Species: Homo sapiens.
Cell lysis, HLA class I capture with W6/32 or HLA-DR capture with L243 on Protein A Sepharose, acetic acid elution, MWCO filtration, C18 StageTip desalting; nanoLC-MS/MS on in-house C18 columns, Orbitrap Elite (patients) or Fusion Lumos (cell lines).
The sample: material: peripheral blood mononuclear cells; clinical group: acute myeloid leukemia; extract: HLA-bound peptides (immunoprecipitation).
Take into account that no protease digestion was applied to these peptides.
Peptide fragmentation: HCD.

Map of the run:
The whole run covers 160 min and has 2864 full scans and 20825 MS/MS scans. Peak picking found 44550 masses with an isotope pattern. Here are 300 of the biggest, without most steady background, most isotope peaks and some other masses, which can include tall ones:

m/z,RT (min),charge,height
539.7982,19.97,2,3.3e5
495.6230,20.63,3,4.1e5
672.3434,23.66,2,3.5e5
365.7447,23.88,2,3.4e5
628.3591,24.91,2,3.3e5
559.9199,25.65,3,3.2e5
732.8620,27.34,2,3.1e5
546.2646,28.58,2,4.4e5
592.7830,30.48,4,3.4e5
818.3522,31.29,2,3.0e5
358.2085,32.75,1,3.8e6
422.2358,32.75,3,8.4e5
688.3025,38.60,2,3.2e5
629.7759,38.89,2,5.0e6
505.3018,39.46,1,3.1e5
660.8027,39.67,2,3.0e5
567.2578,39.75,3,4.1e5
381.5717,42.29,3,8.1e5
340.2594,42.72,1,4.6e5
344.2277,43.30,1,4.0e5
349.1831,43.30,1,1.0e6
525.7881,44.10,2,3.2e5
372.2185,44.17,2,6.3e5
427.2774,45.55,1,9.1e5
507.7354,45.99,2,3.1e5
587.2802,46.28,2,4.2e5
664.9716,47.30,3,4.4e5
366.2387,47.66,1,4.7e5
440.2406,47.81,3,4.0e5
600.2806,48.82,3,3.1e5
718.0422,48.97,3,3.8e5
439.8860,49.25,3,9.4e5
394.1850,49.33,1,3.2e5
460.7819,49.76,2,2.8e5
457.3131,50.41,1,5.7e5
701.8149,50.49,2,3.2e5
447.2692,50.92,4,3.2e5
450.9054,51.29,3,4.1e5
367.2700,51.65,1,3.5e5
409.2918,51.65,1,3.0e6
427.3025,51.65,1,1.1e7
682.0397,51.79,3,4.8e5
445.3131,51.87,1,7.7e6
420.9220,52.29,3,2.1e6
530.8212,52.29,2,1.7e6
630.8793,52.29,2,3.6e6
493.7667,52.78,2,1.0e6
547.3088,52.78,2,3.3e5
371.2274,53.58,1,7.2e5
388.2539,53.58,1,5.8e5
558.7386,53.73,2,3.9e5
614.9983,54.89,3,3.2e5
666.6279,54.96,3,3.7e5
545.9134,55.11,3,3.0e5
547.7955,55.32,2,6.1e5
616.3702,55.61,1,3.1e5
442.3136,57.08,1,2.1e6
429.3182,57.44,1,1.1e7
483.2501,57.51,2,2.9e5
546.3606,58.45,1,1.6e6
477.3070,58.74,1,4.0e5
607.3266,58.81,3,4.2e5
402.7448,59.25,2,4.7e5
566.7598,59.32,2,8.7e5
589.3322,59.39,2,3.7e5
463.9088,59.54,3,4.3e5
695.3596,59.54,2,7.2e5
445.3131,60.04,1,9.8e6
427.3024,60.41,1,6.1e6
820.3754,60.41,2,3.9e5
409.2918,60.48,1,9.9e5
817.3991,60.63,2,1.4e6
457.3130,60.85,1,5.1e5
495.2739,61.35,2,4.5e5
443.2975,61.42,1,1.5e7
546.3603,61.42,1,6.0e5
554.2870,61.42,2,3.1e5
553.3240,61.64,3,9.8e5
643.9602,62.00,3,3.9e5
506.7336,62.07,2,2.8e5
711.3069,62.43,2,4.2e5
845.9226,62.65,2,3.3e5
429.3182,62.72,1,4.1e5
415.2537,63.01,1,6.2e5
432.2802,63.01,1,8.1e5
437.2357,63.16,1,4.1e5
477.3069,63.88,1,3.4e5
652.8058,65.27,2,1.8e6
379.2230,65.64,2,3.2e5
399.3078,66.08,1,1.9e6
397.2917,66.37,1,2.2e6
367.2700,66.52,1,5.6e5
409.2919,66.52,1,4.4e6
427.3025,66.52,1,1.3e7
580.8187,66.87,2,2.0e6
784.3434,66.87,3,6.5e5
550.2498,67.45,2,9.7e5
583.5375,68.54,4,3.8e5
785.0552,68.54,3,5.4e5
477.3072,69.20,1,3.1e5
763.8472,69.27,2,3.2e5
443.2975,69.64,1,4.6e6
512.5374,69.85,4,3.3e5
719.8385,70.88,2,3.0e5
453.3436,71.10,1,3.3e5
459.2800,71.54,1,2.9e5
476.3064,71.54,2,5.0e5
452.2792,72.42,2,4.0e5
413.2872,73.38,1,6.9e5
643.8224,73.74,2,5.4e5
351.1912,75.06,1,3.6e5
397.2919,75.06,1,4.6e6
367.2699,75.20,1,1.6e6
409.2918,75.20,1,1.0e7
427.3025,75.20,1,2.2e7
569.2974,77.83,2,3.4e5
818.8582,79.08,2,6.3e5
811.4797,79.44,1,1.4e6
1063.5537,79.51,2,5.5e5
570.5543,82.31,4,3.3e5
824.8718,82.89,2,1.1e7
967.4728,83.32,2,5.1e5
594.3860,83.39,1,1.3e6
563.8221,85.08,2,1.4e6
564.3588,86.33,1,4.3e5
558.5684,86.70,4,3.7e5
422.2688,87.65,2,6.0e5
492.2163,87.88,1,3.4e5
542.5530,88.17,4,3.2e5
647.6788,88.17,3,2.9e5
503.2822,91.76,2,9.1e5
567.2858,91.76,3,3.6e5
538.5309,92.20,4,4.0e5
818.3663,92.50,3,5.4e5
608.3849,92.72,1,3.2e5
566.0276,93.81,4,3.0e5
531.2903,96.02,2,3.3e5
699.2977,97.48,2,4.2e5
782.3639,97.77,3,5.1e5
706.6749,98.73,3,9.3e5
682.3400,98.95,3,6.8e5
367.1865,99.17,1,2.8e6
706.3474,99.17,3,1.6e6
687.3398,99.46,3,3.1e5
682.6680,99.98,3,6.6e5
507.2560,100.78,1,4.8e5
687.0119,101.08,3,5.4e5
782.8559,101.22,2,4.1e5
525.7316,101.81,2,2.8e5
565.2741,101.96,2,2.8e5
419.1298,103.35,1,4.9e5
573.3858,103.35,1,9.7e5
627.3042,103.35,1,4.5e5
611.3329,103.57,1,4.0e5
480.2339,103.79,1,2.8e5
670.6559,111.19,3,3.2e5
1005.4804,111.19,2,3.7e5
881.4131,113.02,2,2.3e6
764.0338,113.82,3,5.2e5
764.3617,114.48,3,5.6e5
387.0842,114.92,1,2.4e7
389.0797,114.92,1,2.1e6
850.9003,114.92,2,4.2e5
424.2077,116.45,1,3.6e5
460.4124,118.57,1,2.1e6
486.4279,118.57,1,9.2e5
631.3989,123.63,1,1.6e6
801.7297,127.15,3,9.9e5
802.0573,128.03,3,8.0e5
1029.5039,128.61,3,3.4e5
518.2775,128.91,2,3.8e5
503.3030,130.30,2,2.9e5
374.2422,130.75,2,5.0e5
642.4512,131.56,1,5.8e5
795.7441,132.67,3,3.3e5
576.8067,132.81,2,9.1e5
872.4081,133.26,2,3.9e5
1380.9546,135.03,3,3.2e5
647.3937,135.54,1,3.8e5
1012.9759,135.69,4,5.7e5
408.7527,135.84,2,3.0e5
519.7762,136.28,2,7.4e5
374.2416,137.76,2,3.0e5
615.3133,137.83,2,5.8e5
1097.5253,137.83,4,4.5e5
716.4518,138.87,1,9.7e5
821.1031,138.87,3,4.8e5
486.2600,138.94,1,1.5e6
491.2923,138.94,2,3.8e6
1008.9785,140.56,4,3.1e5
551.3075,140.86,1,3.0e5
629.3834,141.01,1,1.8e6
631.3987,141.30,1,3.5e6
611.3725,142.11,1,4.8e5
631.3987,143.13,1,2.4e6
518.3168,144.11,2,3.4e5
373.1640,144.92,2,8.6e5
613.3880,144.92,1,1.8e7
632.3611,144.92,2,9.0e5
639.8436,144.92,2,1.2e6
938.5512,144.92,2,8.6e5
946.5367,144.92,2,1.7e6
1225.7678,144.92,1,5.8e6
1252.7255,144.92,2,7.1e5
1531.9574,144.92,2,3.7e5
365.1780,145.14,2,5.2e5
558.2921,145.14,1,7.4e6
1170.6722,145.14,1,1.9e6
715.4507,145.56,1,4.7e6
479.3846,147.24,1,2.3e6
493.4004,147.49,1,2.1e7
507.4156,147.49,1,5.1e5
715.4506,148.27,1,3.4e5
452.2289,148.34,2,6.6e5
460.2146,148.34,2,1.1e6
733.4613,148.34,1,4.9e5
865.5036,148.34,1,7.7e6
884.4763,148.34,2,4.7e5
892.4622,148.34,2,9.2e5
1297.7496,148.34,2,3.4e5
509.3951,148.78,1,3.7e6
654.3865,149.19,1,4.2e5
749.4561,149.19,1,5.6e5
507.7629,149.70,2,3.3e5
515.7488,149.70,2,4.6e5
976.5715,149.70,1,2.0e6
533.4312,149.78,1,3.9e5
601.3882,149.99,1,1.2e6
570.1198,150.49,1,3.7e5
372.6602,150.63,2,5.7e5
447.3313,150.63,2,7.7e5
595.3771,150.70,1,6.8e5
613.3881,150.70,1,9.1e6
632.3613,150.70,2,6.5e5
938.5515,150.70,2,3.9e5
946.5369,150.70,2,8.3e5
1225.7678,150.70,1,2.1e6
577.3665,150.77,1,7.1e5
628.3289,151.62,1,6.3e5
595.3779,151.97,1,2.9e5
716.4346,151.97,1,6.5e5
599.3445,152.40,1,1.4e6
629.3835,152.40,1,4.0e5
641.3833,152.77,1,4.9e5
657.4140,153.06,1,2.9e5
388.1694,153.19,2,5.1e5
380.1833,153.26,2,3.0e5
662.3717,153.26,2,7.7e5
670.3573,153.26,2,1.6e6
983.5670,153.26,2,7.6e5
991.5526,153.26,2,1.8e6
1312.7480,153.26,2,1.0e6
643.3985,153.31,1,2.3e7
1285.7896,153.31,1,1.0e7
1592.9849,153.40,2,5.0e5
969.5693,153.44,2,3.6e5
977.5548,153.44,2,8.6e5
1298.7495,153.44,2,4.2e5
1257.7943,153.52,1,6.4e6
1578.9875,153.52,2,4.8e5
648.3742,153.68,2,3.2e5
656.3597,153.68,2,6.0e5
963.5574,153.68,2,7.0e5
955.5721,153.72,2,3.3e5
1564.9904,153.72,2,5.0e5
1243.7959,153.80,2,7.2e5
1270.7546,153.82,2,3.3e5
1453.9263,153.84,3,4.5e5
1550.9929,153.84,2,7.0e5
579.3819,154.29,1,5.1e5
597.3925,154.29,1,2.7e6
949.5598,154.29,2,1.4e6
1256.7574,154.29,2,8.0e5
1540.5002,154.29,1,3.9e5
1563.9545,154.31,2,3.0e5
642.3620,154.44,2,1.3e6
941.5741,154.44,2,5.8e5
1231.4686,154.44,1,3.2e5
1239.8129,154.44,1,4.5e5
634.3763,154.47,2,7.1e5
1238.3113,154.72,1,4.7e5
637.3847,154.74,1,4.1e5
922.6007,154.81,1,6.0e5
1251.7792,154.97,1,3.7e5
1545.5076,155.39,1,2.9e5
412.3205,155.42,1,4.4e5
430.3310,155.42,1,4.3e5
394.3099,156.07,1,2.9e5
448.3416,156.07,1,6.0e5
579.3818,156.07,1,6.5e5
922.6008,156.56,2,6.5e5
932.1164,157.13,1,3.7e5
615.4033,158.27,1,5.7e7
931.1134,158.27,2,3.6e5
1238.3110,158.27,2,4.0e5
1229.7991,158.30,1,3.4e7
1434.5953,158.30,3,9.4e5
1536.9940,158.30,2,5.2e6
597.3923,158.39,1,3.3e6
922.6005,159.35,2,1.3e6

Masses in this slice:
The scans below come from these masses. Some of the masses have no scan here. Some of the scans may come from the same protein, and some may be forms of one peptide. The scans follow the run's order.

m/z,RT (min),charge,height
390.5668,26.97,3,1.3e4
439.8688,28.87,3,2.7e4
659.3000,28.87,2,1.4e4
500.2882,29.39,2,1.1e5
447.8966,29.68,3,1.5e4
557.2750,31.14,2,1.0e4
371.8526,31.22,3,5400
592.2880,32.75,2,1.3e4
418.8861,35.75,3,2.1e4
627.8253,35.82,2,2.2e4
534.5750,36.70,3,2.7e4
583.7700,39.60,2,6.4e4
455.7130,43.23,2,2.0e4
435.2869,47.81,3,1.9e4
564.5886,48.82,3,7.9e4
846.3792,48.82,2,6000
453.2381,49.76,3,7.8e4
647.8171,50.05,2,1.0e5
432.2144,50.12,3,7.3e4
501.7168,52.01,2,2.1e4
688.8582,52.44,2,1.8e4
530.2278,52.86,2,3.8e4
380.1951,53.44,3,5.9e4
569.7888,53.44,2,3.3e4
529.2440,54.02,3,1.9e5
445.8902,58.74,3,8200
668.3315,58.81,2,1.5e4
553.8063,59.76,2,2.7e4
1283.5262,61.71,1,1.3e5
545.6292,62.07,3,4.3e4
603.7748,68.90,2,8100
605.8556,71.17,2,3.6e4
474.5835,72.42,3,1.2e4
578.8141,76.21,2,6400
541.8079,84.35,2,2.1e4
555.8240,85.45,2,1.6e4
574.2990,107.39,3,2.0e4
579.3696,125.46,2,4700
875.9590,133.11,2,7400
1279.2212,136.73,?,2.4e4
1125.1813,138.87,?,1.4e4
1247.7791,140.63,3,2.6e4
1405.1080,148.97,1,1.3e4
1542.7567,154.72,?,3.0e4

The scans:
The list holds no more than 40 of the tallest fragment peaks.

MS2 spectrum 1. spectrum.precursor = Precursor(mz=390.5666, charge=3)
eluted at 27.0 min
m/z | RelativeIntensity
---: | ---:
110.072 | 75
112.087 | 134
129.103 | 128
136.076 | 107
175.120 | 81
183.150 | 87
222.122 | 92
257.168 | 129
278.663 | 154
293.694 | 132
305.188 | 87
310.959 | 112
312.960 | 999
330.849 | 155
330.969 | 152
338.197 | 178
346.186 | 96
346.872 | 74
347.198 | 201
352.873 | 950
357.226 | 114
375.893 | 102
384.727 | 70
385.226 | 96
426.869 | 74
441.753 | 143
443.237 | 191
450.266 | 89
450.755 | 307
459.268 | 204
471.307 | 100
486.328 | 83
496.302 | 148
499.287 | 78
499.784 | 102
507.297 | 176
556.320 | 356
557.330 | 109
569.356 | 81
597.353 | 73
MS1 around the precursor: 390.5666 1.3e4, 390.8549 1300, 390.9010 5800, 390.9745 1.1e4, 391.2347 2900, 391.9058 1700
First choice: RLSRTPGNRI
Confidence: confident, 99%
Annotation:
112.087: immonium R-NH3
257.168: b4++
278.663: y5++
357.226: b3+
384.727: b7++
441.753: b8++
450.755: y8++
459.268: y4+
496.302: b4-NH3+
507.297: y9++
556.320: y5+
597.353: b5-NH3+

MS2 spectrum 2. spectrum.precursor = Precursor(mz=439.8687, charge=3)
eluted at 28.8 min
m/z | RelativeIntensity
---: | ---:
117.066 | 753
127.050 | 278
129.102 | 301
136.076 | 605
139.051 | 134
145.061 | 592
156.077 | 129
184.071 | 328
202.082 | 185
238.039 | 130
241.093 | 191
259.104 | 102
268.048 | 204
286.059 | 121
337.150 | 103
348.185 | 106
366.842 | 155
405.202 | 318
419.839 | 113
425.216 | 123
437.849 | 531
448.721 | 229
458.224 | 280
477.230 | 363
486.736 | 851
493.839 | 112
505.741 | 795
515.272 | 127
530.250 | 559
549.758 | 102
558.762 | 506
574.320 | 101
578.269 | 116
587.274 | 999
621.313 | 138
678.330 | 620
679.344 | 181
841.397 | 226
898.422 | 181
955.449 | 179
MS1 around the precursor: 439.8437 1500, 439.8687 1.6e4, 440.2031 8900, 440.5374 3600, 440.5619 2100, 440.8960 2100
First choice: GSGGSGGYGGRSRY
Confidence: confident, 99%
Annotation:
117.066: a2+
127.050: b2-H2O+
136.076: immonium Y
145.061: b2+
184.071: b3-H2O+
202.082: b3+
241.093: b4-H2O+
259.104: b4+
348.185: y6++
425.216: y3+
458.224: y8++
486.736: y9++
530.250: y10++
549.758: y11-H2O++
558.762: y11++
578.269: y12-H2O++
587.274: y12++
621.313: y5-NH3+
678.330: y6-NH3+
841.397: y7-NH3+
898.422: y8-NH3+
955.449: y9-NH3+

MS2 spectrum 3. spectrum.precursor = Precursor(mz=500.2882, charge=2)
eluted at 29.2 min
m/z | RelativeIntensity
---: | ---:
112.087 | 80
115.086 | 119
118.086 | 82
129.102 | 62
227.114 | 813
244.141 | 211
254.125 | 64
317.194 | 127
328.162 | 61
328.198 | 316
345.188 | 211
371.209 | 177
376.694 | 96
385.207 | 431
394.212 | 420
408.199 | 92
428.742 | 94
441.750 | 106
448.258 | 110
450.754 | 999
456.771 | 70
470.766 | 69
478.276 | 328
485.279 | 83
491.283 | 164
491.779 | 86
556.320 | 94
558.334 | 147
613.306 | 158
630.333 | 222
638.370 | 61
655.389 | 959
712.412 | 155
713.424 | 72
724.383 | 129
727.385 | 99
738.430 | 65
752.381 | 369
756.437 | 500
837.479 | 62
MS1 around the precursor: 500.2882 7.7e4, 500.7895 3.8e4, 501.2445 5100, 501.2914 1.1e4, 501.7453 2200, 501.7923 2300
First choice: SRTPGNRIV
Confidence: confident, 99%
Annotation:
112.087: immonium R-NH3
118.086: y1+
227.114: b2-NH3+
244.141: b2+
317.194: a3+
328.162: b3-NH3+
328.198: y6++
345.188: b3+
376.694: b7-NH3++
385.207: b7++
441.750: b8++
448.258: y8-NH3++
456.771: y8++
491.283: parent-H2O++
491.779: parent-NH3++
558.334: y5+
613.306: b6+
655.389: y6+
738.430: y7-H2O+
752.381: b7-NH3+
756.437: y7+

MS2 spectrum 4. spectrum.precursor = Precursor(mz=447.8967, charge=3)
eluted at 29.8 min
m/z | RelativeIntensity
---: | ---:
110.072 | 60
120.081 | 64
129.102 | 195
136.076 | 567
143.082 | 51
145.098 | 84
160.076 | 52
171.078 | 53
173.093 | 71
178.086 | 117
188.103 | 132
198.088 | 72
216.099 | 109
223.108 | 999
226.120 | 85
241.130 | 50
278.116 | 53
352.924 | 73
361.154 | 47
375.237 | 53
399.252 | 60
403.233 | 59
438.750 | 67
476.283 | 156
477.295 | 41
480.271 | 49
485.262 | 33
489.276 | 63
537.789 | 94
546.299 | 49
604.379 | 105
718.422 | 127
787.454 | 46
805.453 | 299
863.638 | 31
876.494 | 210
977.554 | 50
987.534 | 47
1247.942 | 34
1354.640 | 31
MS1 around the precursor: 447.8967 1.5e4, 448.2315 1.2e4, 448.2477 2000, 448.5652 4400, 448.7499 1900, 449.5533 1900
First choice: SYNTASNKTRLS
Confidence: confident, 99%
Annotation:
136.076: immonium Y
145.098: int(TA-CO)
173.093: int(TA)
188.103: int(NT-CO)
198.088: int(NT-H2O)
216.099: int(NT)
223.108: a2+
278.116: int(YN)
375.237: y3+
403.233: y7++
438.750: y8++
476.283: y4+
480.271: y9-H2O++
489.276: y9++
537.789: y10-NH3++
546.299: y10++
604.379: y5+
718.422: y6+
787.454: y7-H2O+
805.453: y7+
876.494: y8+
977.554: y9+

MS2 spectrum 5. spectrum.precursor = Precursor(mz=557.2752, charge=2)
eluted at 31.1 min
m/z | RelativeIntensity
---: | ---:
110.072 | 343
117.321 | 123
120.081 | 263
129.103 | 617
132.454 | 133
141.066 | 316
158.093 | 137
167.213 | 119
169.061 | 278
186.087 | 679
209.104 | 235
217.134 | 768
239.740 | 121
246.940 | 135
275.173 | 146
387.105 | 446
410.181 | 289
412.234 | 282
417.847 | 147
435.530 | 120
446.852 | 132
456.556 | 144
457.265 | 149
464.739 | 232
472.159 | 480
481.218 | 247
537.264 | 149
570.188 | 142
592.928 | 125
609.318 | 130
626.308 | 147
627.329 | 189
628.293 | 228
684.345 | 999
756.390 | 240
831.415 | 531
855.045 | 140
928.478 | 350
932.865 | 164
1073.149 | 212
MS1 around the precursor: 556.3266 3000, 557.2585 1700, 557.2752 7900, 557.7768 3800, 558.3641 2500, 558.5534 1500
First choice: ANPFGGASHAKG
Confidence: confident, 99%
Annotation:
110.072: immonium H
120.081: immonium F
158.093: a2+
169.061: b2-NH3+
186.087: b2+
209.104: int(HA)
275.173: y3+
412.234: y4+
464.739: y10++
609.318: y7-H2O+
627.329: y7+
684.345: y8+
831.415: y9+
928.478: y10+

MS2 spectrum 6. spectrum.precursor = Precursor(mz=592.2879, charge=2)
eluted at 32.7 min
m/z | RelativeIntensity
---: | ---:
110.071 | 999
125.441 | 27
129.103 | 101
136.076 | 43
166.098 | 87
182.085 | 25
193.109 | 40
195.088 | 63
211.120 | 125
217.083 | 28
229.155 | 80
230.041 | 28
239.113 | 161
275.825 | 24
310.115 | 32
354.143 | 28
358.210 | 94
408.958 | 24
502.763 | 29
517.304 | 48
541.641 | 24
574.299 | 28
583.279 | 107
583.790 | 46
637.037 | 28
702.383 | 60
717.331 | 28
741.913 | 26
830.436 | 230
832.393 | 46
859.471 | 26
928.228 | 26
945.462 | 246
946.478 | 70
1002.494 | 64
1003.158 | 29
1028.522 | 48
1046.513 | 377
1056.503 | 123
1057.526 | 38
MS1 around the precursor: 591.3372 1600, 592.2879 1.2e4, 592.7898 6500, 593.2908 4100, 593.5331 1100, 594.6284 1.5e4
First choice: HTDGASERTPL
Confidence: confident, 99%
Annotation:
110.071: immonium H
211.120: a2+
217.083: int(TD)
229.155: y2+
239.113: b2+
354.143: b3+
583.279: parent-H2O++
702.383: y6+
830.436: y8+
945.462: y9+
1046.513: y10+

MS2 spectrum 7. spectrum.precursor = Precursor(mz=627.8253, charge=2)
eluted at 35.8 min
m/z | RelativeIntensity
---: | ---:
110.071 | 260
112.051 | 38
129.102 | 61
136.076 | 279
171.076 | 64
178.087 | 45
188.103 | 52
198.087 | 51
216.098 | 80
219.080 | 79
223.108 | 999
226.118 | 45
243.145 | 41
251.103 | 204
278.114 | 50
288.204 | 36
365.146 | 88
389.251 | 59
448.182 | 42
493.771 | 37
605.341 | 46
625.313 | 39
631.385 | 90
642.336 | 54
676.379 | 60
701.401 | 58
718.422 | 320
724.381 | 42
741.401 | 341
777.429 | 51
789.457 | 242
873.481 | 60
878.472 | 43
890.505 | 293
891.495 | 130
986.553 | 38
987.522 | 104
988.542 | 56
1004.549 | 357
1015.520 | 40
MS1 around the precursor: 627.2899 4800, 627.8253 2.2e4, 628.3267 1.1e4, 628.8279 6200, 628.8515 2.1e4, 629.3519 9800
Against scan 4, the neutral mass is about 87.03 Da lighter. Moved by the same mass: scan 4's y3+ to 288.204 (y2+ here), y4+ to 389.251 (y3+ here), y6+ to 631.385 (y5+ here), y7+ to 718.422 (y6+ here), y8+ to 789.457 (y7+ here).
First choice: SYNTASNKTRL
Confidence: confident, 99%
Annotation:
136.076: immonium Y
188.103: int(NT-CO)
198.087: int(NT-H2O)
216.098: int(NT)
223.108: a2+
243.145: int(NK)
251.103: b2+
278.114: int(YN)
288.204: y2+
365.146: b3+
389.251: y3+
448.182: b4-H2O+
493.771: y9-H2O++
631.385: y5+
701.401: y6-NH3+
718.422: y6+
789.457: y7+
873.481: y8-NH3+
890.505: y8+
987.522: y9-NH3+
1004.549: y9+

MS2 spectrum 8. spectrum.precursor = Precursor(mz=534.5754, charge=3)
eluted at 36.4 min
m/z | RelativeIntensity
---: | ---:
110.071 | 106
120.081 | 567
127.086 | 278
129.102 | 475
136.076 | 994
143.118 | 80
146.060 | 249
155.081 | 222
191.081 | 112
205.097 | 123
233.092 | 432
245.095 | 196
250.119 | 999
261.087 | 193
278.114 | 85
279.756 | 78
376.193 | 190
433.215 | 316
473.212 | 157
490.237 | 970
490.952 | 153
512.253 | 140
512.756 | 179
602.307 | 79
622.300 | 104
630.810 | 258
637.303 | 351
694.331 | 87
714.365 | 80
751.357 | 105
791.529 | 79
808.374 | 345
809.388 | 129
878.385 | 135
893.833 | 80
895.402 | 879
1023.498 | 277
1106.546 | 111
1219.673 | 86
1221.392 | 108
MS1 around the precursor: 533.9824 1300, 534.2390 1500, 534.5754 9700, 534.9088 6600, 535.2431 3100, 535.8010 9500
First choice: NYGPM(+15.99)KSGNFGGSRN
Confidence: confident, 98%
Annotation:
120.081: immonium F
127.086: int(GP-CO)
136.076: immonium Y
155.081: int(GP)
205.097: int(FG)
245.095: int(PM(+15.99))
250.119: a2+
261.087: b2-NH3+
278.114: b2+
376.193: y3+
433.215: y4+
473.212: y5-NH3+
490.237: y5+
512.253: y10++
512.756: y10++ M+1
637.303: y6+
751.357: y7+
808.374: y8+
878.385: y9-NH3+
895.402: y9+
1023.498: y10+

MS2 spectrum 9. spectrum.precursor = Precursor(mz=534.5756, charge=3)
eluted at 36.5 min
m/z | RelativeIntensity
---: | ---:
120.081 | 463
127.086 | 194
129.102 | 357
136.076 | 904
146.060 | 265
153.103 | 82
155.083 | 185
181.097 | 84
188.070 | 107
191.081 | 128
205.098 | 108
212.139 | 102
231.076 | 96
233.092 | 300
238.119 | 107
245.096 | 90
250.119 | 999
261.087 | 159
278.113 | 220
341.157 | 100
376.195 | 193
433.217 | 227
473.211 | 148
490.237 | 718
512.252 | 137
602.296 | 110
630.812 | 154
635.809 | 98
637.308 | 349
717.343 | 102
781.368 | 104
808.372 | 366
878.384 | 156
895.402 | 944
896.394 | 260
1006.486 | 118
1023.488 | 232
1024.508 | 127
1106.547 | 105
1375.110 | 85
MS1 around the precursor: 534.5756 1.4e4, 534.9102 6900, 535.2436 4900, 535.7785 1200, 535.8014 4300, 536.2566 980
The same precursor as scan 8 and at about the same time. Recurring here: that scan's y3+, y4+, y5+, y6+, y8+, y9+, y10+ and y10++.
First choice: NYGPM(+15.99)KSGNFGGSRN
Confidence: confident, 98%
Annotation:
120.081: immonium F
127.086: int(GP-CO)
136.076: immonium Y
155.083: int(GP)
205.098: int(FG)
245.096: int(PM(+15.99))
250.119: a2+
261.087: b2-NH3+
278.113: b2+
376.195: y3+
433.217: y4+
473.211: y5-NH3+
490.237: y5+
512.252: y10++
637.308: y6+
808.372: y8+
878.384: y9-NH3+
895.402: y9+
1023.488: y10+

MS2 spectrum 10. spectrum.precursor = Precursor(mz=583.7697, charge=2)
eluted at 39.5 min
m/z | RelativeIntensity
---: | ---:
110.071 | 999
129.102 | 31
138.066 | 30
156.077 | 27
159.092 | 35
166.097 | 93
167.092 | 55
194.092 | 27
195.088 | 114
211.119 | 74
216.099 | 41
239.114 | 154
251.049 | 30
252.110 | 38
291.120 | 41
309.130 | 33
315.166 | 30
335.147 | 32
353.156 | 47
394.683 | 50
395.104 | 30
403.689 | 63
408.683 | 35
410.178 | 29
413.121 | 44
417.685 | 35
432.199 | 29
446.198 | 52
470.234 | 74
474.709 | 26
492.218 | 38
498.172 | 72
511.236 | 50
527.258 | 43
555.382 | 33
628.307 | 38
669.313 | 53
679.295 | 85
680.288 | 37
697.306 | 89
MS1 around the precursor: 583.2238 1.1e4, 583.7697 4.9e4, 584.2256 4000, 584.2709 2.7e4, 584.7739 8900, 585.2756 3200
First choice: HTNWTGHGGTV
Confidence: confident, 99%
Annotation:
110.071: immonium H
159.092: immonium W
167.092: int(GH-CO)
195.088: int(GH)
211.119: a2+
216.099: int(TN)
239.114: b2+
252.110: int(GHG)
309.130: int(GHGG)
315.166: y4-H2O+
335.147: b3-H2O+
353.156: b3+
408.683: b7-H2O++
417.685: b7++
446.198: b8++
470.234: y5+
474.709: b9++
527.258: y6+
628.307: y7+
669.313: a6+
679.295: b6-H2O+
680.288: b6-NH3+
697.306: b6+

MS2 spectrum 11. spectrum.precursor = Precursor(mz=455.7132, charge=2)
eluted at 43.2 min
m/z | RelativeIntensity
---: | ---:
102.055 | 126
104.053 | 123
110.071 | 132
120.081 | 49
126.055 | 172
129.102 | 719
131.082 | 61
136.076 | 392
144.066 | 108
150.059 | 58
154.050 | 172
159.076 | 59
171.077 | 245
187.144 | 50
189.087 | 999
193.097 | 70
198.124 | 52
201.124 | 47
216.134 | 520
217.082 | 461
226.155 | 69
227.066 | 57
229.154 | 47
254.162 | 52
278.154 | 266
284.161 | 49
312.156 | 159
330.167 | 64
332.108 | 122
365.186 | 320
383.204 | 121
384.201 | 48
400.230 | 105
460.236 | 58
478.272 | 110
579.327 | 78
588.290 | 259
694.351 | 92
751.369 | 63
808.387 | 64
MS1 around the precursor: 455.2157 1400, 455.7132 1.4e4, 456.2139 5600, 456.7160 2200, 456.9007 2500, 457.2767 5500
First choice: SEDTISKM
Confidence: confident, 99%
Annotation:
102.055: immonium E
104.053: immonium M
150.059: y1+
189.087: a2+
217.082: b2+
278.154: y2+
312.156: int(DTI-H2O)
330.167: int(DTI)
332.108: b3+
365.186: y3+
478.272: y4+
579.327: y5+
694.351: y6+

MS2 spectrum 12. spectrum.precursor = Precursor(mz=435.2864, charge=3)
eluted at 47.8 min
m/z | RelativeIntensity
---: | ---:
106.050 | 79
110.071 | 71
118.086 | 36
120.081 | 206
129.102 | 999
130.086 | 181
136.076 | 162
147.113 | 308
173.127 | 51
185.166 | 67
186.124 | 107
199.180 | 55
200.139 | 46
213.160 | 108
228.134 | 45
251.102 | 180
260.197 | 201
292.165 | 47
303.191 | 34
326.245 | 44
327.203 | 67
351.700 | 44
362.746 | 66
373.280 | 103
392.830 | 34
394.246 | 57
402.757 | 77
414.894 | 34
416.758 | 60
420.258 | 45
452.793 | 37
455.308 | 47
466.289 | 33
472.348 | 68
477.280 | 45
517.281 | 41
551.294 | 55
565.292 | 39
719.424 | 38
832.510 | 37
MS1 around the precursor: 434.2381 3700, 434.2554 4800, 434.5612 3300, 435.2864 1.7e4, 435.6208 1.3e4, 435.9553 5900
First choice: GKKYKNIVLLK
Confidence: confident, 99%
Annotation:
129.102: y1-H2O+
130.086: y1-NH3+
136.076: immonium Y
147.113: y1+
186.124: b2+
260.197: y2+
303.191: b5++
326.245: int(IVL)
327.203: int(NIV)
351.700: b6-NH3++
373.280: y3+
416.758: b7++
420.258: int(KKY)
466.289: b8++
472.348: y4+
477.280: b4+
719.424: b6+
832.510: b7+

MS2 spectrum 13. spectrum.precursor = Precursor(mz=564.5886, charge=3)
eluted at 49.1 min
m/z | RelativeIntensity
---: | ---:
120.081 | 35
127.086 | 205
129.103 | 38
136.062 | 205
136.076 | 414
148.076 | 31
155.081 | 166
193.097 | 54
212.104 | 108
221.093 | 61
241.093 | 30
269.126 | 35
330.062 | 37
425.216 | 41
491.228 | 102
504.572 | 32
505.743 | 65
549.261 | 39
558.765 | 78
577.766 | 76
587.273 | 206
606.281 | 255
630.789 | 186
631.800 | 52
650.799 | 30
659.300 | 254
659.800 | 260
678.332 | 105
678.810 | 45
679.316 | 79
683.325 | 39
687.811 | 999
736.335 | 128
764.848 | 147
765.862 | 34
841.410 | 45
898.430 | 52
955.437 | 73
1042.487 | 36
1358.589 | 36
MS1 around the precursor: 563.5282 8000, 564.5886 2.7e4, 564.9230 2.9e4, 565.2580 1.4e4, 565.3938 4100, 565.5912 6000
Relative to scan 2, this peptide measures about 374.16 Da heavier. Shared peaks include scan 2's y3+, y11++ and y12++.
First choice: YGPGGSGGSGGYGGRSRY
Confidence: probable, 90%
Annotation:
127.086: int(GP-CO)
136.076: immonium Y
155.081: int(GP)
193.097: a2+
212.104: int(GPG)
221.093: b2+
269.126: int(GPGG)
425.216: y3+
491.228: y16+++
558.765: y11++
587.273: y12++
630.789: y13++
659.300: y14++
659.800: y14++ M+1
678.332: y6-NH3+
678.810: y15-H2O++
687.811: y15++
736.335: y16++
764.848: y17++
955.437: y9-NH3+

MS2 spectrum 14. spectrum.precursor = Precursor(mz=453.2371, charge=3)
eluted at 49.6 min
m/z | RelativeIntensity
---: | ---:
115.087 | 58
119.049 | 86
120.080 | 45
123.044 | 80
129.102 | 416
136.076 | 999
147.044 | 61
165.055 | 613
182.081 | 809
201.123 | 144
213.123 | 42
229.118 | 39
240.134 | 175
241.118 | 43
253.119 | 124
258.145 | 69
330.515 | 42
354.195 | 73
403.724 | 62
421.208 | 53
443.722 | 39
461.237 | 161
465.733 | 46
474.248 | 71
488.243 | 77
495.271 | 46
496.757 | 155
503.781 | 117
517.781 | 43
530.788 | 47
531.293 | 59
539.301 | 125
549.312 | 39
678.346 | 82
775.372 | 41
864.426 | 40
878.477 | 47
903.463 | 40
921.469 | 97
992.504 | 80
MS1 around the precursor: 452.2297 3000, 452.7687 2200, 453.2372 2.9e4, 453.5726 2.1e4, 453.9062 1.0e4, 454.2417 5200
First choice: KEKYEKDIAAY
Confidence: confident, 99%
Annotation:
136.076: immonium Y
182.081: y1+
201.123: int(DI-CO)
229.118: int(DI)
240.134: b2-H2O+
241.118: b2-NH3+
253.119: y2+
258.145: b2+
403.724: b6++
421.208: int(EKY)
461.237: b7++
517.781: b8++
531.293: b4-H2O+
678.346: b5+
903.463: b7-H2O+
921.469: b7+

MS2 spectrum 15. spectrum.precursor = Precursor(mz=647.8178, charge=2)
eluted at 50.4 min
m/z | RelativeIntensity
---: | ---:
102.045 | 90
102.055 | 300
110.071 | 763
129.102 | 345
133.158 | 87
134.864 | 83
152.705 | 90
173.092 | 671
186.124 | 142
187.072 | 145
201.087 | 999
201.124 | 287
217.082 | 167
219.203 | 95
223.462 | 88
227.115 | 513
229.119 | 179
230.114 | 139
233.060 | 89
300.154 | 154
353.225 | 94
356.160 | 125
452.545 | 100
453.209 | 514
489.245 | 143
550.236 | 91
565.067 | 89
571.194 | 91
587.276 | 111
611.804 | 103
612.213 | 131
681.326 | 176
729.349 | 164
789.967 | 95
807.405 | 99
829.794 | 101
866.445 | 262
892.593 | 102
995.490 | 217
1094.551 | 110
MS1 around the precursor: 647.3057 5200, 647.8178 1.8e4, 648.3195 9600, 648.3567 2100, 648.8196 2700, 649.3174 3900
First choice: AEVEGKDLPEHA
Confidence: confident, 99%
Annotation:
102.055: immonium E
110.071: immonium H
173.092: a2+
186.124: int(GK)
187.072: int(EG)
201.087: b2+
201.124: int(EV-CO)
227.115: y2+
229.119: int(EV)
300.154: b3+
356.160: y3+
453.209: y4+
489.245: y9-H2O++
681.326: y6+
729.349: b7+
866.445: y8+
995.490: y9+
1094.551: y10+

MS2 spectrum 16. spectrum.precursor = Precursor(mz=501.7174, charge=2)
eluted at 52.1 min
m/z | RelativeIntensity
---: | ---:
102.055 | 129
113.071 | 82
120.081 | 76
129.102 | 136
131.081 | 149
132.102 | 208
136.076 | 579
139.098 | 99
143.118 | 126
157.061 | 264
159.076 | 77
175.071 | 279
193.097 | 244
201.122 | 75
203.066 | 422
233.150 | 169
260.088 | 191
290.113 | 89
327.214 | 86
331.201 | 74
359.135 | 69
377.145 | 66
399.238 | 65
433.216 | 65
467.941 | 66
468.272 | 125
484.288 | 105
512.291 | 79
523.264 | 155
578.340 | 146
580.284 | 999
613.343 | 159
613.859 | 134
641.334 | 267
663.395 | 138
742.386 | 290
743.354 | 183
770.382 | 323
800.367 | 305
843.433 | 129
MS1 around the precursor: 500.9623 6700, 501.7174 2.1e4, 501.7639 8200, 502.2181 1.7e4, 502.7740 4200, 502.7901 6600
First choice: SDGYGSGRGF
Confidence: probable, 90%
Annotation:
120.081: immonium F
136.076: immonium Y
175.071: a2+
203.066: b2+
260.088: b3+
523.264: y5+
580.284: y6+
743.354: y7+
800.367: y8+
Probably mixed in: GLRQGEETL, 2+, precursor 501.76. Ions: y1+ 132.102, y2+ 233.150, b3+ 327.214, b5+ 512.291, b6+ 641.334, b7+ 770.382

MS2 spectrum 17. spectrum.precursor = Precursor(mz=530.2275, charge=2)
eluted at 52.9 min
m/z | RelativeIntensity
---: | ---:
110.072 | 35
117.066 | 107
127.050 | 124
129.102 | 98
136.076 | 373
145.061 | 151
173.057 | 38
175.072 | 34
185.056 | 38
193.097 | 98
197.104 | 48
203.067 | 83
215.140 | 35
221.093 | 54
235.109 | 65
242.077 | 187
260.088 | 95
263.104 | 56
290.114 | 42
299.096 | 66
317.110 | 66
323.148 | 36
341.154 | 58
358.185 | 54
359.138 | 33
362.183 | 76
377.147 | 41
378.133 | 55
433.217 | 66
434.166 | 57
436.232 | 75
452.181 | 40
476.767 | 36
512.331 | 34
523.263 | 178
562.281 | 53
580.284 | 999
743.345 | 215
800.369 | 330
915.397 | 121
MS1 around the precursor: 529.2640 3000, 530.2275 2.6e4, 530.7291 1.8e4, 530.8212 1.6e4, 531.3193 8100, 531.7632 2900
Compared with scan 16, this peptide measures about 57.02 Da heavier. The peaks in common include that scan's y5+, y6+, y7+ and y8+. Moved by the same mass: that scan's b2+ to 260.088 (b3+ here), b3+ to 317.110 (b4+ here).
First choice: GSDGYGSGRGF
Confidence: confident, 99%
Annotation:
117.066: a2+
127.050: b2-H2O+
136.076: immonium Y
145.061: b2+
173.057: int(DG)
175.072: int(SD-CO)
185.056: int(SD-H2O)
193.097: int(GY-CO)
203.067: int(SD)
221.093: int(GY)
242.077: b3-H2O+
260.088: b3+
299.096: b4-H2O+
317.110: b4+
358.185: int(GSGR)
362.183: y3-NH3+
436.232: y4+
523.263: y5+
580.284: y6+
743.345: y7+
800.369: y8+
915.397: y9+

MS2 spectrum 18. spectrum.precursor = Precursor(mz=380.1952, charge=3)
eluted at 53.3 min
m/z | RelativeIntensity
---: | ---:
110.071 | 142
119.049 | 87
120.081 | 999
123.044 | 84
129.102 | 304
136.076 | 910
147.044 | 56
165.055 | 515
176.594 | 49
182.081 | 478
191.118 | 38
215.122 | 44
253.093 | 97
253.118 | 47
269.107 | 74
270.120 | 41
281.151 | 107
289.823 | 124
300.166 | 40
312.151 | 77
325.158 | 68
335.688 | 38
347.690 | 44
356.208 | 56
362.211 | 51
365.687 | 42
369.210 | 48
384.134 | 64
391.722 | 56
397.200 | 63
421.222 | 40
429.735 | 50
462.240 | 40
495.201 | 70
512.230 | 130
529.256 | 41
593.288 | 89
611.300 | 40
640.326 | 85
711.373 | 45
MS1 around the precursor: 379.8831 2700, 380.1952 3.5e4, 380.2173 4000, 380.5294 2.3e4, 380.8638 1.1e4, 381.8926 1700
First choice: KMHDKVFAY
Confidence: confident, 99%
Annotation:
110.071: immonium H
120.081: immonium F
136.076: immonium Y
182.081: y1+
253.093: int(HD)
253.118: y2+
269.107: int(MH)
312.151: b5-NH3++
369.210: a3+
384.134: int(MHD)
397.200: b3+
495.201: b4-NH3+
512.230: b4+
640.326: b5+

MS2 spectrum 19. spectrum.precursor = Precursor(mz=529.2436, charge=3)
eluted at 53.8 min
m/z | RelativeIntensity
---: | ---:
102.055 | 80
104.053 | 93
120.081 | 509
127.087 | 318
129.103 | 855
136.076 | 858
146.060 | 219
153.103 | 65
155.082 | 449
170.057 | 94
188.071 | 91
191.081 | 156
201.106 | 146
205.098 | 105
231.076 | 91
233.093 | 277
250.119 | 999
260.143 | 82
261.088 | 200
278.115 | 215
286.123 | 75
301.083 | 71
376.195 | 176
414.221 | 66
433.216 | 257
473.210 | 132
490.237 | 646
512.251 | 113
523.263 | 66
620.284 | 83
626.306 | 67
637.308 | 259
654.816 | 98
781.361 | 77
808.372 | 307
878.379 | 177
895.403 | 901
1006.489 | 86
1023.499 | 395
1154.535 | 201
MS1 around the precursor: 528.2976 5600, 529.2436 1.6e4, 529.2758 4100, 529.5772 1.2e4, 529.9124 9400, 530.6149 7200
Against scan 8, this peptide measures about 16.00 Da lighter. Recurring here: that scan's y3+, y4+, y5+, y6+, y8+, y9+, y10+ and y10++.
First choice: NYGPMKSGNFGGSRN
Confidence: confident, 99%
Annotation:
104.053: immonium M
120.081: immonium F
127.087: int(GP-CO)
136.076: immonium Y
155.082: int(GP)
205.098: int(FG)
250.119: a2+
260.143: int(MK)
261.088: b2-NH3+
278.115: b2+
286.123: int(GPM)
376.195: y3+
414.221: int(GPMK)
433.216: y4+
473.210: y5-NH3+
490.237: y5+
512.251: y10++
620.284: y6-NH3+
626.306: y12++
637.308: y6+
654.816: y13++
808.372: y8+
878.379: y9-NH3+
895.403: y9+
1023.499: y10+
1154.535: y11+

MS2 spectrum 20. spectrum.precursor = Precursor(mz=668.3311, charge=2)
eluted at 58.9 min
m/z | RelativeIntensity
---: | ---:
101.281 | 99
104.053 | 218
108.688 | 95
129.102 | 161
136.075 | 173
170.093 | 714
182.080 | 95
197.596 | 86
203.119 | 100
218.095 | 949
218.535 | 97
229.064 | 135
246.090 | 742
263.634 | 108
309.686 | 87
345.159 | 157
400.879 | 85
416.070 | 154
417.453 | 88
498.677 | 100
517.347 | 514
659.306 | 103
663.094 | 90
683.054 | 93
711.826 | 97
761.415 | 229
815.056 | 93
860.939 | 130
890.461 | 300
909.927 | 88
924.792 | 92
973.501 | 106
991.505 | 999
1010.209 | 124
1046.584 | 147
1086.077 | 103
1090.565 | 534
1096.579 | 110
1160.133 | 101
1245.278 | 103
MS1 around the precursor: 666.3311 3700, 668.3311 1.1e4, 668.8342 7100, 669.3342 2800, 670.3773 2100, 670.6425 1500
First choice: NMVTEEDKRTL
Confidence: confident, 99%
Annotation:
104.053: immonium M
218.095: a2+
229.064: b2-NH3+
246.090: b2+
345.159: b3+
517.347: y4+
761.415: y6+
890.461: y7+
973.501: y8-H2O+
991.505: y8+
1090.565: y9+

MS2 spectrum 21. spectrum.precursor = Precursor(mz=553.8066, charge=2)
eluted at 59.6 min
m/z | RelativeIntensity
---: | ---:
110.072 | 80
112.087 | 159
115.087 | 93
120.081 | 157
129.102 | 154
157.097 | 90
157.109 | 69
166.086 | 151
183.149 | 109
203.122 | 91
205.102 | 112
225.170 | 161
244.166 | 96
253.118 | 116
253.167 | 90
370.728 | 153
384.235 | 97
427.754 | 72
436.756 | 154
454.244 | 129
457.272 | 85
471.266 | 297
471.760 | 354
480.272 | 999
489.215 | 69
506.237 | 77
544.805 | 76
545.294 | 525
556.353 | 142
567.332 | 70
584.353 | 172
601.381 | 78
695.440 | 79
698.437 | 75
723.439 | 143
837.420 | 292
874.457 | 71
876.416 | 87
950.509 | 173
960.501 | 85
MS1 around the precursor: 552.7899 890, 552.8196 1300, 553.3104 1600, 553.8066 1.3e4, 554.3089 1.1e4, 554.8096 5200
First choice: RLNSIRNSF
Confidence: confident, 99%
Annotation:
112.087: immonium R-NH3
120.081: immonium F
166.086: y1+
253.118: y2+
253.167: b2-NH3+
370.728: b6++
384.235: b3+
427.754: b7++
454.244: b4-NH3+
471.266: b4+
506.237: y4-NH3+
544.805: parent-H2O++
545.294: parent-NH3++
556.353: a5+
567.332: b5-NH3+
584.353: b5+
837.420: y7+
950.509: y8+

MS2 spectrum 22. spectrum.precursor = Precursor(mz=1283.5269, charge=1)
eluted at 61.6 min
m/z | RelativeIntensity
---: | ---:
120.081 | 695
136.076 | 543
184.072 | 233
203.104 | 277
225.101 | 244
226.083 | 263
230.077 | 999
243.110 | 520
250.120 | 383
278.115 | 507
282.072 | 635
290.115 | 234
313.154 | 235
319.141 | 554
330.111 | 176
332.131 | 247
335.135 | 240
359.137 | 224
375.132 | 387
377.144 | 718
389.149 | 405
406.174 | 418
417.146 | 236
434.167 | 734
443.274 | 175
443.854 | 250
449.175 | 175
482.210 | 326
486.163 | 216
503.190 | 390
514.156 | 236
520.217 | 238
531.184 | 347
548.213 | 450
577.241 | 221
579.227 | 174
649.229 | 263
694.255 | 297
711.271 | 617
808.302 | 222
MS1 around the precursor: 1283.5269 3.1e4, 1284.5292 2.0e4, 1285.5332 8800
First choice: NDFGNYNQQPS
Confidence: probable, 95%
Annotation:
120.081: immonium F
136.076: immonium Y
203.104: y2+
230.077: b2+
243.110: int(NQ)
250.120: int(NY-CO)
278.115: int(NY)
313.154: y3-H2O+
319.141: int(FGN)
335.135: int(GNY)
377.144: b3+
406.174: a4+
434.167: b4+
449.175: int(GNYN)
520.217: a5+
531.184: b5-NH3+
548.213: b5+
694.255: b6-NH3+
711.271: b6+
808.302: b7-NH3+

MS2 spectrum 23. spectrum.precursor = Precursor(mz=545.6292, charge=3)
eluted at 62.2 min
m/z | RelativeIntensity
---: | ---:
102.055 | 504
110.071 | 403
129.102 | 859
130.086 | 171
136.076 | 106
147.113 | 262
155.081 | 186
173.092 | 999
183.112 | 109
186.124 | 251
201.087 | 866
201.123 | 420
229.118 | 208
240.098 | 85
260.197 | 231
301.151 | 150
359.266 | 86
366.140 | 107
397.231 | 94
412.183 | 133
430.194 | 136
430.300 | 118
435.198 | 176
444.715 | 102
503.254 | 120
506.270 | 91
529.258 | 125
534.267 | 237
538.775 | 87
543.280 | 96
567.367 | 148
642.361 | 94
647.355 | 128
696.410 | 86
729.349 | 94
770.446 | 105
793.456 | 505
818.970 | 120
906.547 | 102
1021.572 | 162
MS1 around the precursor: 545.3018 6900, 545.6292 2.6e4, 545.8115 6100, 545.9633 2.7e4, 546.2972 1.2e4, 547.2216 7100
Against scan 15, this peptide measures about 340.24 Da heavier. Shared peaks include scan 15's b2+ and b7+. Moved by the same mass: that scan's y2+ to 567.367 (y5+ here), y3+ to 696.410 (y6+ here), y4+ to 793.456 (y7+ here), y6+ to 1021.572 (y9+ here).
First choice: AEVEGKDLPEHAVLK
Confidence: confident, 99%
Annotation:
102.055: immonium E
110.071: immonium H
129.102: y1-H2O+
130.086: y1-NH3+
147.113: y1+
173.092: a2+
186.124: int(GK)
201.087: b2+
201.123: int(EV-CO)
229.118: int(EV)
260.197: y2+
301.151: int(GKD)
359.266: y3+
397.231: y7++
430.194: int(EGKD)
430.300: y4+
435.198: int(PEHA)
534.267: int(PEHAV)
567.367: y5+
647.355: int(PEHAVL)
696.410: y6+
729.349: b7+
793.456: y7+
906.547: y8+
1021.572: y9+

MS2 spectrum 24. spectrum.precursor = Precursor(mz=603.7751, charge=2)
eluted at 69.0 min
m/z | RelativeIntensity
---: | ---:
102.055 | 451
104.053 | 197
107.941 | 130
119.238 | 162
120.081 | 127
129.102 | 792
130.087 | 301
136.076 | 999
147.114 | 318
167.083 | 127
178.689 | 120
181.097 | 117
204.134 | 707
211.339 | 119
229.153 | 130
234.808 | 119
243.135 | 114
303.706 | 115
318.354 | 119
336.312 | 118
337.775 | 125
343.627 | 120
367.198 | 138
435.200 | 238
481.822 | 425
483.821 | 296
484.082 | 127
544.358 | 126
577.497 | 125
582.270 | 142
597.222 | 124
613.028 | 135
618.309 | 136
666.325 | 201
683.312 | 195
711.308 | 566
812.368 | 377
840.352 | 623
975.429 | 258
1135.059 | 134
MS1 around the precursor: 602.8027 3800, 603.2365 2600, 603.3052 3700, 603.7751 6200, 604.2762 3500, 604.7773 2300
First choice: RDYFEEYGK
Confidence: confident, 99%
Annotation:
102.055: immonium E
120.081: immonium F
129.102: y1-H2O+
130.087: y1-NH3+
136.076: immonium Y
147.114: y1+
204.134: y2+
367.198: y3+
435.200: b3+
582.270: b4+
683.312: a5+
711.308: b5+
840.352: b6+

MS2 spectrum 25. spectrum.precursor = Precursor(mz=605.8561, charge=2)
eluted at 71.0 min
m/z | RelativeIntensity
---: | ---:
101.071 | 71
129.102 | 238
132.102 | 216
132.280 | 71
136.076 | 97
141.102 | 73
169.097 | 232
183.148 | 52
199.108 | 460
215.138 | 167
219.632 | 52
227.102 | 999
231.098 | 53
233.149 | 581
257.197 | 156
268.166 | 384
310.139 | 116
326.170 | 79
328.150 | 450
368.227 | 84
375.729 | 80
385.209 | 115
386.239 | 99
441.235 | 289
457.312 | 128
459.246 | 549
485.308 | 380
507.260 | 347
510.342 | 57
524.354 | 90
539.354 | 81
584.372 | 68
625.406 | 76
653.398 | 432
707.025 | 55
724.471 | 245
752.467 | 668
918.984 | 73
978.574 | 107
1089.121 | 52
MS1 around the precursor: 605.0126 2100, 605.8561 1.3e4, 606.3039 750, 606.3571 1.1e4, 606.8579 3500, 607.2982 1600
First choice: KKEVPAVPETL
Confidence: confident, 99%
Annotation:
132.102: y1+
141.102: int(PA-CO)
169.097: int(PA)
199.108: int(PE-CO)
215.138: y2-H2O+
227.102: int(PE)
231.098: int(ET)
233.149: y2+
257.197: b2+
268.166: int(VPA)
310.139: int(PET-H2O)
326.170: int(EVP)
328.150: int(PET)
368.227: b3-H2O+
386.239: b3+
441.235: y4-H2O+
457.312: a4+
459.246: y4+
485.308: b4+
625.406: a6+
653.398: b6+
724.471: a7+
752.467: b7+

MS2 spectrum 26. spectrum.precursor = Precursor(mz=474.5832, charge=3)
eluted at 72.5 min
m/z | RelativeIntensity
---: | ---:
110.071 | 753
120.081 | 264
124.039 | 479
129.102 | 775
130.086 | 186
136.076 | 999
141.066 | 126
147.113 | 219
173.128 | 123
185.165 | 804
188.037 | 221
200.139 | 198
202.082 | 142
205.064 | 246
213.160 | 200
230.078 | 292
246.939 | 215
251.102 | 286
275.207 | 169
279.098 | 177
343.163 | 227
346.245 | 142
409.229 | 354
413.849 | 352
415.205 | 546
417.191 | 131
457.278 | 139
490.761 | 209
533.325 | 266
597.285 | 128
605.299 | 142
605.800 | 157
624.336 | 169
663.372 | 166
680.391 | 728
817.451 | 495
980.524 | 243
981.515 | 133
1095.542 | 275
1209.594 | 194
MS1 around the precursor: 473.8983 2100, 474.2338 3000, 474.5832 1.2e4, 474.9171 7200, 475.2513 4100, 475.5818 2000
First choice: VINDYHFRMVK
Confidence: confident, 99%
Annotation:
110.071: immonium H
120.081: immonium F
129.102: y1-H2O+
130.086: y1-NH3+
136.076: immonium Y
147.113: y1+
185.165: a2+
202.082: int(ND-CO)
213.160: b2+
230.078: int(ND)
251.102: int(DY-CO)
279.098: int(DY)
343.163: int(IND)
409.229: y6++
490.761: y7++
533.325: y4+
605.299: b5+
663.372: y5-NH3+
680.391: y5+
817.451: y6+
980.524: y7+
1095.542: y8+
1209.594: y9+

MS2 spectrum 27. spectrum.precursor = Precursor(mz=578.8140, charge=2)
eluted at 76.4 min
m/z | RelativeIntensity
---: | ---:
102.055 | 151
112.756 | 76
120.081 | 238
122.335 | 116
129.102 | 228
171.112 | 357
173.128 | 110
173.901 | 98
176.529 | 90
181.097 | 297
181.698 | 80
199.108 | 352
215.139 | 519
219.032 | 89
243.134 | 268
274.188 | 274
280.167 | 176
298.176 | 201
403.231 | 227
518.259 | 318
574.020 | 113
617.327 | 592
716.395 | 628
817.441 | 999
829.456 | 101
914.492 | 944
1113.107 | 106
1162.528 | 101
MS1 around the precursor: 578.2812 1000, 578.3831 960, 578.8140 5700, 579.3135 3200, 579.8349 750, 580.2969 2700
First choice: LEPTVVDEVR
Confidence: confident, 99%
Annotation:
102.055: immonium E
171.112: int(PT-CO)
181.097: int(PT-H2O)
199.108: int(PT)
215.139: a2+
243.134: b2+
274.188: y2+
280.167: int(PTV-H2O)
298.176: int(PTV)
403.231: y3+
518.259: y4+
617.327: y5+
716.395: y6+
817.441: y7+
914.492: y8+

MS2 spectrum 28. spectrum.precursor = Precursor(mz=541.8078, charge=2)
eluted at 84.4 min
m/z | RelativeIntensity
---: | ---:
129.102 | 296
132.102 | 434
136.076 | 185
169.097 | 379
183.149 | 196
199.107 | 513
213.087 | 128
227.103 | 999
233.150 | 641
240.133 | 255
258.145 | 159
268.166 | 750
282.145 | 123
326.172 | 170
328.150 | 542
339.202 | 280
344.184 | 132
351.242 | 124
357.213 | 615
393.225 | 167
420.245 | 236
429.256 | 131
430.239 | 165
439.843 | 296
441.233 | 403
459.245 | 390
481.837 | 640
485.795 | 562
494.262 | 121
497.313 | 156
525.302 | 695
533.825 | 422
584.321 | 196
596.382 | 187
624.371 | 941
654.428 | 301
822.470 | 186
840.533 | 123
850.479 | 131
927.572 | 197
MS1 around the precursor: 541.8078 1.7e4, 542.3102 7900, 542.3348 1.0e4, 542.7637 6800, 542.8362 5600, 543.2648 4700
Against scan 25, the neutral mass is about 128.10 Da lighter. Recurring here: scan 25's y1+, y2+ and y4+. Moved by the same mass: scan 25's b3+ to 258.145 (b2+ here), b4+ to 357.213 (b3+ here), b6+ to 525.302 (b5+ here), b7+ to 624.371 (b6+ here).
First choice: KEVPAVPETL
Confidence: confident, 99%
Annotation:
132.102: y1+
233.150: y2+
240.133: b2-H2O+
258.145: b2+
268.166: int(VPA)
326.172: int(EVP)
328.150: int(PET)
339.202: b3-H2O+
344.184: y3-H2O+
357.213: b3+
441.233: y4-H2O+
459.245: y4+
494.262: int(PAVPE)
525.302: b5+
624.371: b6+

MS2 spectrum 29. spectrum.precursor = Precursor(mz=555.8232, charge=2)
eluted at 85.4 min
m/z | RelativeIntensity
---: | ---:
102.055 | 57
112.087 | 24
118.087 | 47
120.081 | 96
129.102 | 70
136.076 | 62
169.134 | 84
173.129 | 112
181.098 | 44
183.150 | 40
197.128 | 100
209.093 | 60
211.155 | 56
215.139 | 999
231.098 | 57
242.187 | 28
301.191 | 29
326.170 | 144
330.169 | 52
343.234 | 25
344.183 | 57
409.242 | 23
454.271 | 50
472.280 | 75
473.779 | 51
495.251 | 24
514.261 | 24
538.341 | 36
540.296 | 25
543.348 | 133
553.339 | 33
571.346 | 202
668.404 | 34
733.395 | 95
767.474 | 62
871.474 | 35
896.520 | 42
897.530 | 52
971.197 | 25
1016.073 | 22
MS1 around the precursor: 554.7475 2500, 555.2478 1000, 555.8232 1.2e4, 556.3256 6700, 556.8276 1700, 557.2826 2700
First choice: KLTEVPVEPV
Confidence: confident, 99%
Annotation:
102.055: immonium E
118.087: y1+
197.128: y2-H2O+
215.139: y2+
231.098: int(TE)
242.187: b2+
326.170: y3-H2O+
330.169: int(TEV)
343.234: b3+
344.183: y3+
454.271: b4-H2O+
472.280: b4+
540.296: y5+
553.339: b5-H2O+
571.346: b5+
668.404: b6+
767.474: b7+
896.520: b8+

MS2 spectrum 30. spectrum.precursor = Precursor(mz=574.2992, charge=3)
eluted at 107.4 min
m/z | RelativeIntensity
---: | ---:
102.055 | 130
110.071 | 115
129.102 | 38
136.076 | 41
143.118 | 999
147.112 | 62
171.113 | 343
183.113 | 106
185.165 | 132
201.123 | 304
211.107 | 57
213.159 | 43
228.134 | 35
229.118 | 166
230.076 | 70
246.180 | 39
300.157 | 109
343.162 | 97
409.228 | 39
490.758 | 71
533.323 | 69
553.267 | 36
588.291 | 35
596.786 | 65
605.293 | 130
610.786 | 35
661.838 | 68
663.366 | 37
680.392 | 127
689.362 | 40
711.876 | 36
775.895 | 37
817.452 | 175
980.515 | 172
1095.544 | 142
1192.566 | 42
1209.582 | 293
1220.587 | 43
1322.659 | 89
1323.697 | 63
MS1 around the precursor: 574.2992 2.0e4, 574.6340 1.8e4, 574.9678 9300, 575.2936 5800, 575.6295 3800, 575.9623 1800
Relative to scan 26, the neutral mass is about 299.15 Da heavier. Recurring here: that scan's y4+, y5+, y6+, y6++, y7+, y7++, y8+ and y9+.
First choice: GLEVINDYHFRMVK
Confidence: confident, 99%
Annotation:
102.055: immonium E
110.071: immonium H
129.102: y1-H2O+
136.076: immonium Y
143.118: a2+
147.112: y1+
171.113: b2+
185.165: int(VI-CO)
201.123: int(EV-CO)
211.107: int(EV-H2O)
213.159: int(VI)
228.134: int(IN)
229.118: int(EV)
230.076: int(ND)
246.180: y2+
300.157: b3+
343.162: int(IND)
409.228: y6++
490.758: y7++
533.323: y4+
596.786: y9-NH3++
605.293: y9++
661.838: y10++
663.366: y5-NH3+
680.392: y5+
775.895: y12++
817.452: y6+
980.515: y7+
1095.544: y8+
1192.566: y9-NH3+
1209.582: y9+
1322.659: y10+

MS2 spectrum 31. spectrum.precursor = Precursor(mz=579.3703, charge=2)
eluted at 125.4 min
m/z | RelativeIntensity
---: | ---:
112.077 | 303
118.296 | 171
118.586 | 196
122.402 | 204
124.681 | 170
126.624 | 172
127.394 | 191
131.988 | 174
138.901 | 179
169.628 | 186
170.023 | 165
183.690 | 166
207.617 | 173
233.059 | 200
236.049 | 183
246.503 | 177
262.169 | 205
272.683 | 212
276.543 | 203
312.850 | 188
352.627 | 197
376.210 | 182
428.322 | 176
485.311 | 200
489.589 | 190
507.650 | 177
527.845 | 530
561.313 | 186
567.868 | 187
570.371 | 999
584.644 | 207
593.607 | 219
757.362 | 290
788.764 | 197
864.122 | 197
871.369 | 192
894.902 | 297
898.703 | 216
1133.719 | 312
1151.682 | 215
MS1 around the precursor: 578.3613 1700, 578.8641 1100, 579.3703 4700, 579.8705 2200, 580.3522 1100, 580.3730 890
First choice: none found

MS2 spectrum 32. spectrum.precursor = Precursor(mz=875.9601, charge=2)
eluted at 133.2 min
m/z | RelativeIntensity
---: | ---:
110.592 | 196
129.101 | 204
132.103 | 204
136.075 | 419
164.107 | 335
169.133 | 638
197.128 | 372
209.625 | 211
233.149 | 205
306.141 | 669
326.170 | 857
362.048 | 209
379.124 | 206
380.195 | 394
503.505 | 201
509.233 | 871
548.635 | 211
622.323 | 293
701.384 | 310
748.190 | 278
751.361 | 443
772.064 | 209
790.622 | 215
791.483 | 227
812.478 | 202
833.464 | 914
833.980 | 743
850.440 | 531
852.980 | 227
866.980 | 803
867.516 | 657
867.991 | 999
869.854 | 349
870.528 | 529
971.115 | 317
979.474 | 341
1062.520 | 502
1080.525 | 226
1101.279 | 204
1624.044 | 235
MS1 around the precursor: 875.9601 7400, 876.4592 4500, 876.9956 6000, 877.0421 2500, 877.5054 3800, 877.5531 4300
First choice: ELHEIEVETIPVETI
Confidence: confident, 99%
Annotation:
132.103: y1+
233.149: y2+
326.170: int(PVE)
380.195: b3+
509.233: b4+
622.323: b5+
751.361: b6+
850.440: b7+
979.474: b8+
1062.520: b9-H2O+
1080.525: b9+

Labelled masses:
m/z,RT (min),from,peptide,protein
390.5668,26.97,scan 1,RLSRTPGNRI,RPL34
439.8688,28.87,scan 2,GSGGSGGYGGRSRY,HNRNPA2B1
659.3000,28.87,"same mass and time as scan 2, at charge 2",GSGGSGGYGGRSRY,HNRNPA2B1
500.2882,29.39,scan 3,SRTPGNRIV,RPL34
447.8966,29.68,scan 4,SYNTASNKTRLS,RPL34
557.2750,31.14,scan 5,ANPFGGASHAKG,RPS23
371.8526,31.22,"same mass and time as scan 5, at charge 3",ANPFGGASHAKG,RPS23
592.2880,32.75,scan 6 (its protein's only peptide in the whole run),HTDGASERTPL,TCIRG1 (rests on one peptide)
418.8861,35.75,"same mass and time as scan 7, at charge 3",SYNTASNKTRL,RPL34
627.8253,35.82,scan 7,SYNTASNKTRL,RPL34
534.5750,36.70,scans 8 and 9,NYGPM(+15.99)KSGNFGGSRN,HNRNPA2B1
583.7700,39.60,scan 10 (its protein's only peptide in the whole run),HTNWTGHGGTV,PGD (rests on one peptide)
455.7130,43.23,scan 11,SEDTISKM,IFI16
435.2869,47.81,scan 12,GKKYKNIVLLK,IFI16
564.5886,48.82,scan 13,YGPGGSGGSGGYGGRSRY,HNRNPA2B1
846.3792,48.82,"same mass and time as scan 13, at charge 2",YGPGGSGGSGGYGGRSRY,HNRNPA2B1
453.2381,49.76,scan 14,KEKYEKDIAAY,HMGB1 (or a close relative)
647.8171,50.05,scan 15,AEVEGKDLPEHA,HNRNPU
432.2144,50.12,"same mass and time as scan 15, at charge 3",AEVEGKDLPEHA,HNRNPU
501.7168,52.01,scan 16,SDGYGSGRGF,HNRNPA2B1
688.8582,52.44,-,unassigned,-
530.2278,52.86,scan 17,GSDGYGSGRGF,HNRNPA2B1
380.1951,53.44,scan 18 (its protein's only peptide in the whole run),KMHDKVFAY,LDLRAP1 (rests on one peptide)
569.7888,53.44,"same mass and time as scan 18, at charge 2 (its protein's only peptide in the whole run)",KMHDKVFAY,LDLRAP1 (rests on one peptide)
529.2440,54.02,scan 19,NYGPMKSGNFGGSRN,HNRNPA2B1
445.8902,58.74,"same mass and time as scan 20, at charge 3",NMVTEEDKRTL,EIF4A1
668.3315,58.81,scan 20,NMVTEEDKRTL,EIF4A1
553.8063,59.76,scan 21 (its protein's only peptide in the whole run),RLNSIRNSF,BRSK1 (rests on one peptide)
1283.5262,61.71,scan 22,NDFGNYNQQPS,HNRNPA2B1
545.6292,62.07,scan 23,AEVEGKDLPEHAVLK,HNRNPU
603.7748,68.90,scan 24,RDYFEEYGK,HNRNPA2B1
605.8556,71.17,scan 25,KKEVPAVPETL,RPL7
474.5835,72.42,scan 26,VINDYHFRMVK,IFI16
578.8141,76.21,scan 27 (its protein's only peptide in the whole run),LEPTVVDEVR,TUBA3C (or a close relative) (rests on one peptide)
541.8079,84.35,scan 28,KEVPAVPETL,RPL7
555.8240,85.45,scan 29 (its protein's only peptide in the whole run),KLTEVPVEPV,PNN (rests on one peptide)
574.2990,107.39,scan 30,GLEVINDYHFRMVK,IFI16
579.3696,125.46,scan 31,unassigned,-
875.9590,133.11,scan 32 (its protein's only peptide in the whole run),ELHEIEVETIPVETI,YY1 (rests on one peptide)
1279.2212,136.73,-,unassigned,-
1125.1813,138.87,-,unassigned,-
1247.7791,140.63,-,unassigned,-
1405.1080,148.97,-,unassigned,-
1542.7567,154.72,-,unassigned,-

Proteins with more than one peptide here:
- Scans 1, 3, 4 and 7: 4 peptides of Large ribosomal subunit protein eL34 (RPL34, P49207). These scans cover residues 12-31 of its 117 residues.
- Scans 2, 8, 9, 13, 16, 17, 19, 22 and 24: 7 peptides of Heterogeneous nuclear ribonucleoproteins A2/B1 (HNRNPA2B1, P22626). These scans cover residues 129-137, 230-240, 301-326 and 336-353 of its 353 residues.
- Scans 11, 12, 26 and 30: 4 peptides of Gamma-interferon-inducible protein 16 (IFI16, Q16666). These scans cover residues 2-26 and 445-452 of its 785 residues.
- Scans 15 and 23: 2 peptides of Heterogeneous nuclear ribonucleoprotein U (HNRNPU, Q00839). These scans cover residues 621-635 of its 825 residues.
- Scans 25 and 28: 2 peptides of Large ribosomal subunit protein uL30 (RPL7, P18124). These scans cover residues 8-18 of its 248 residues.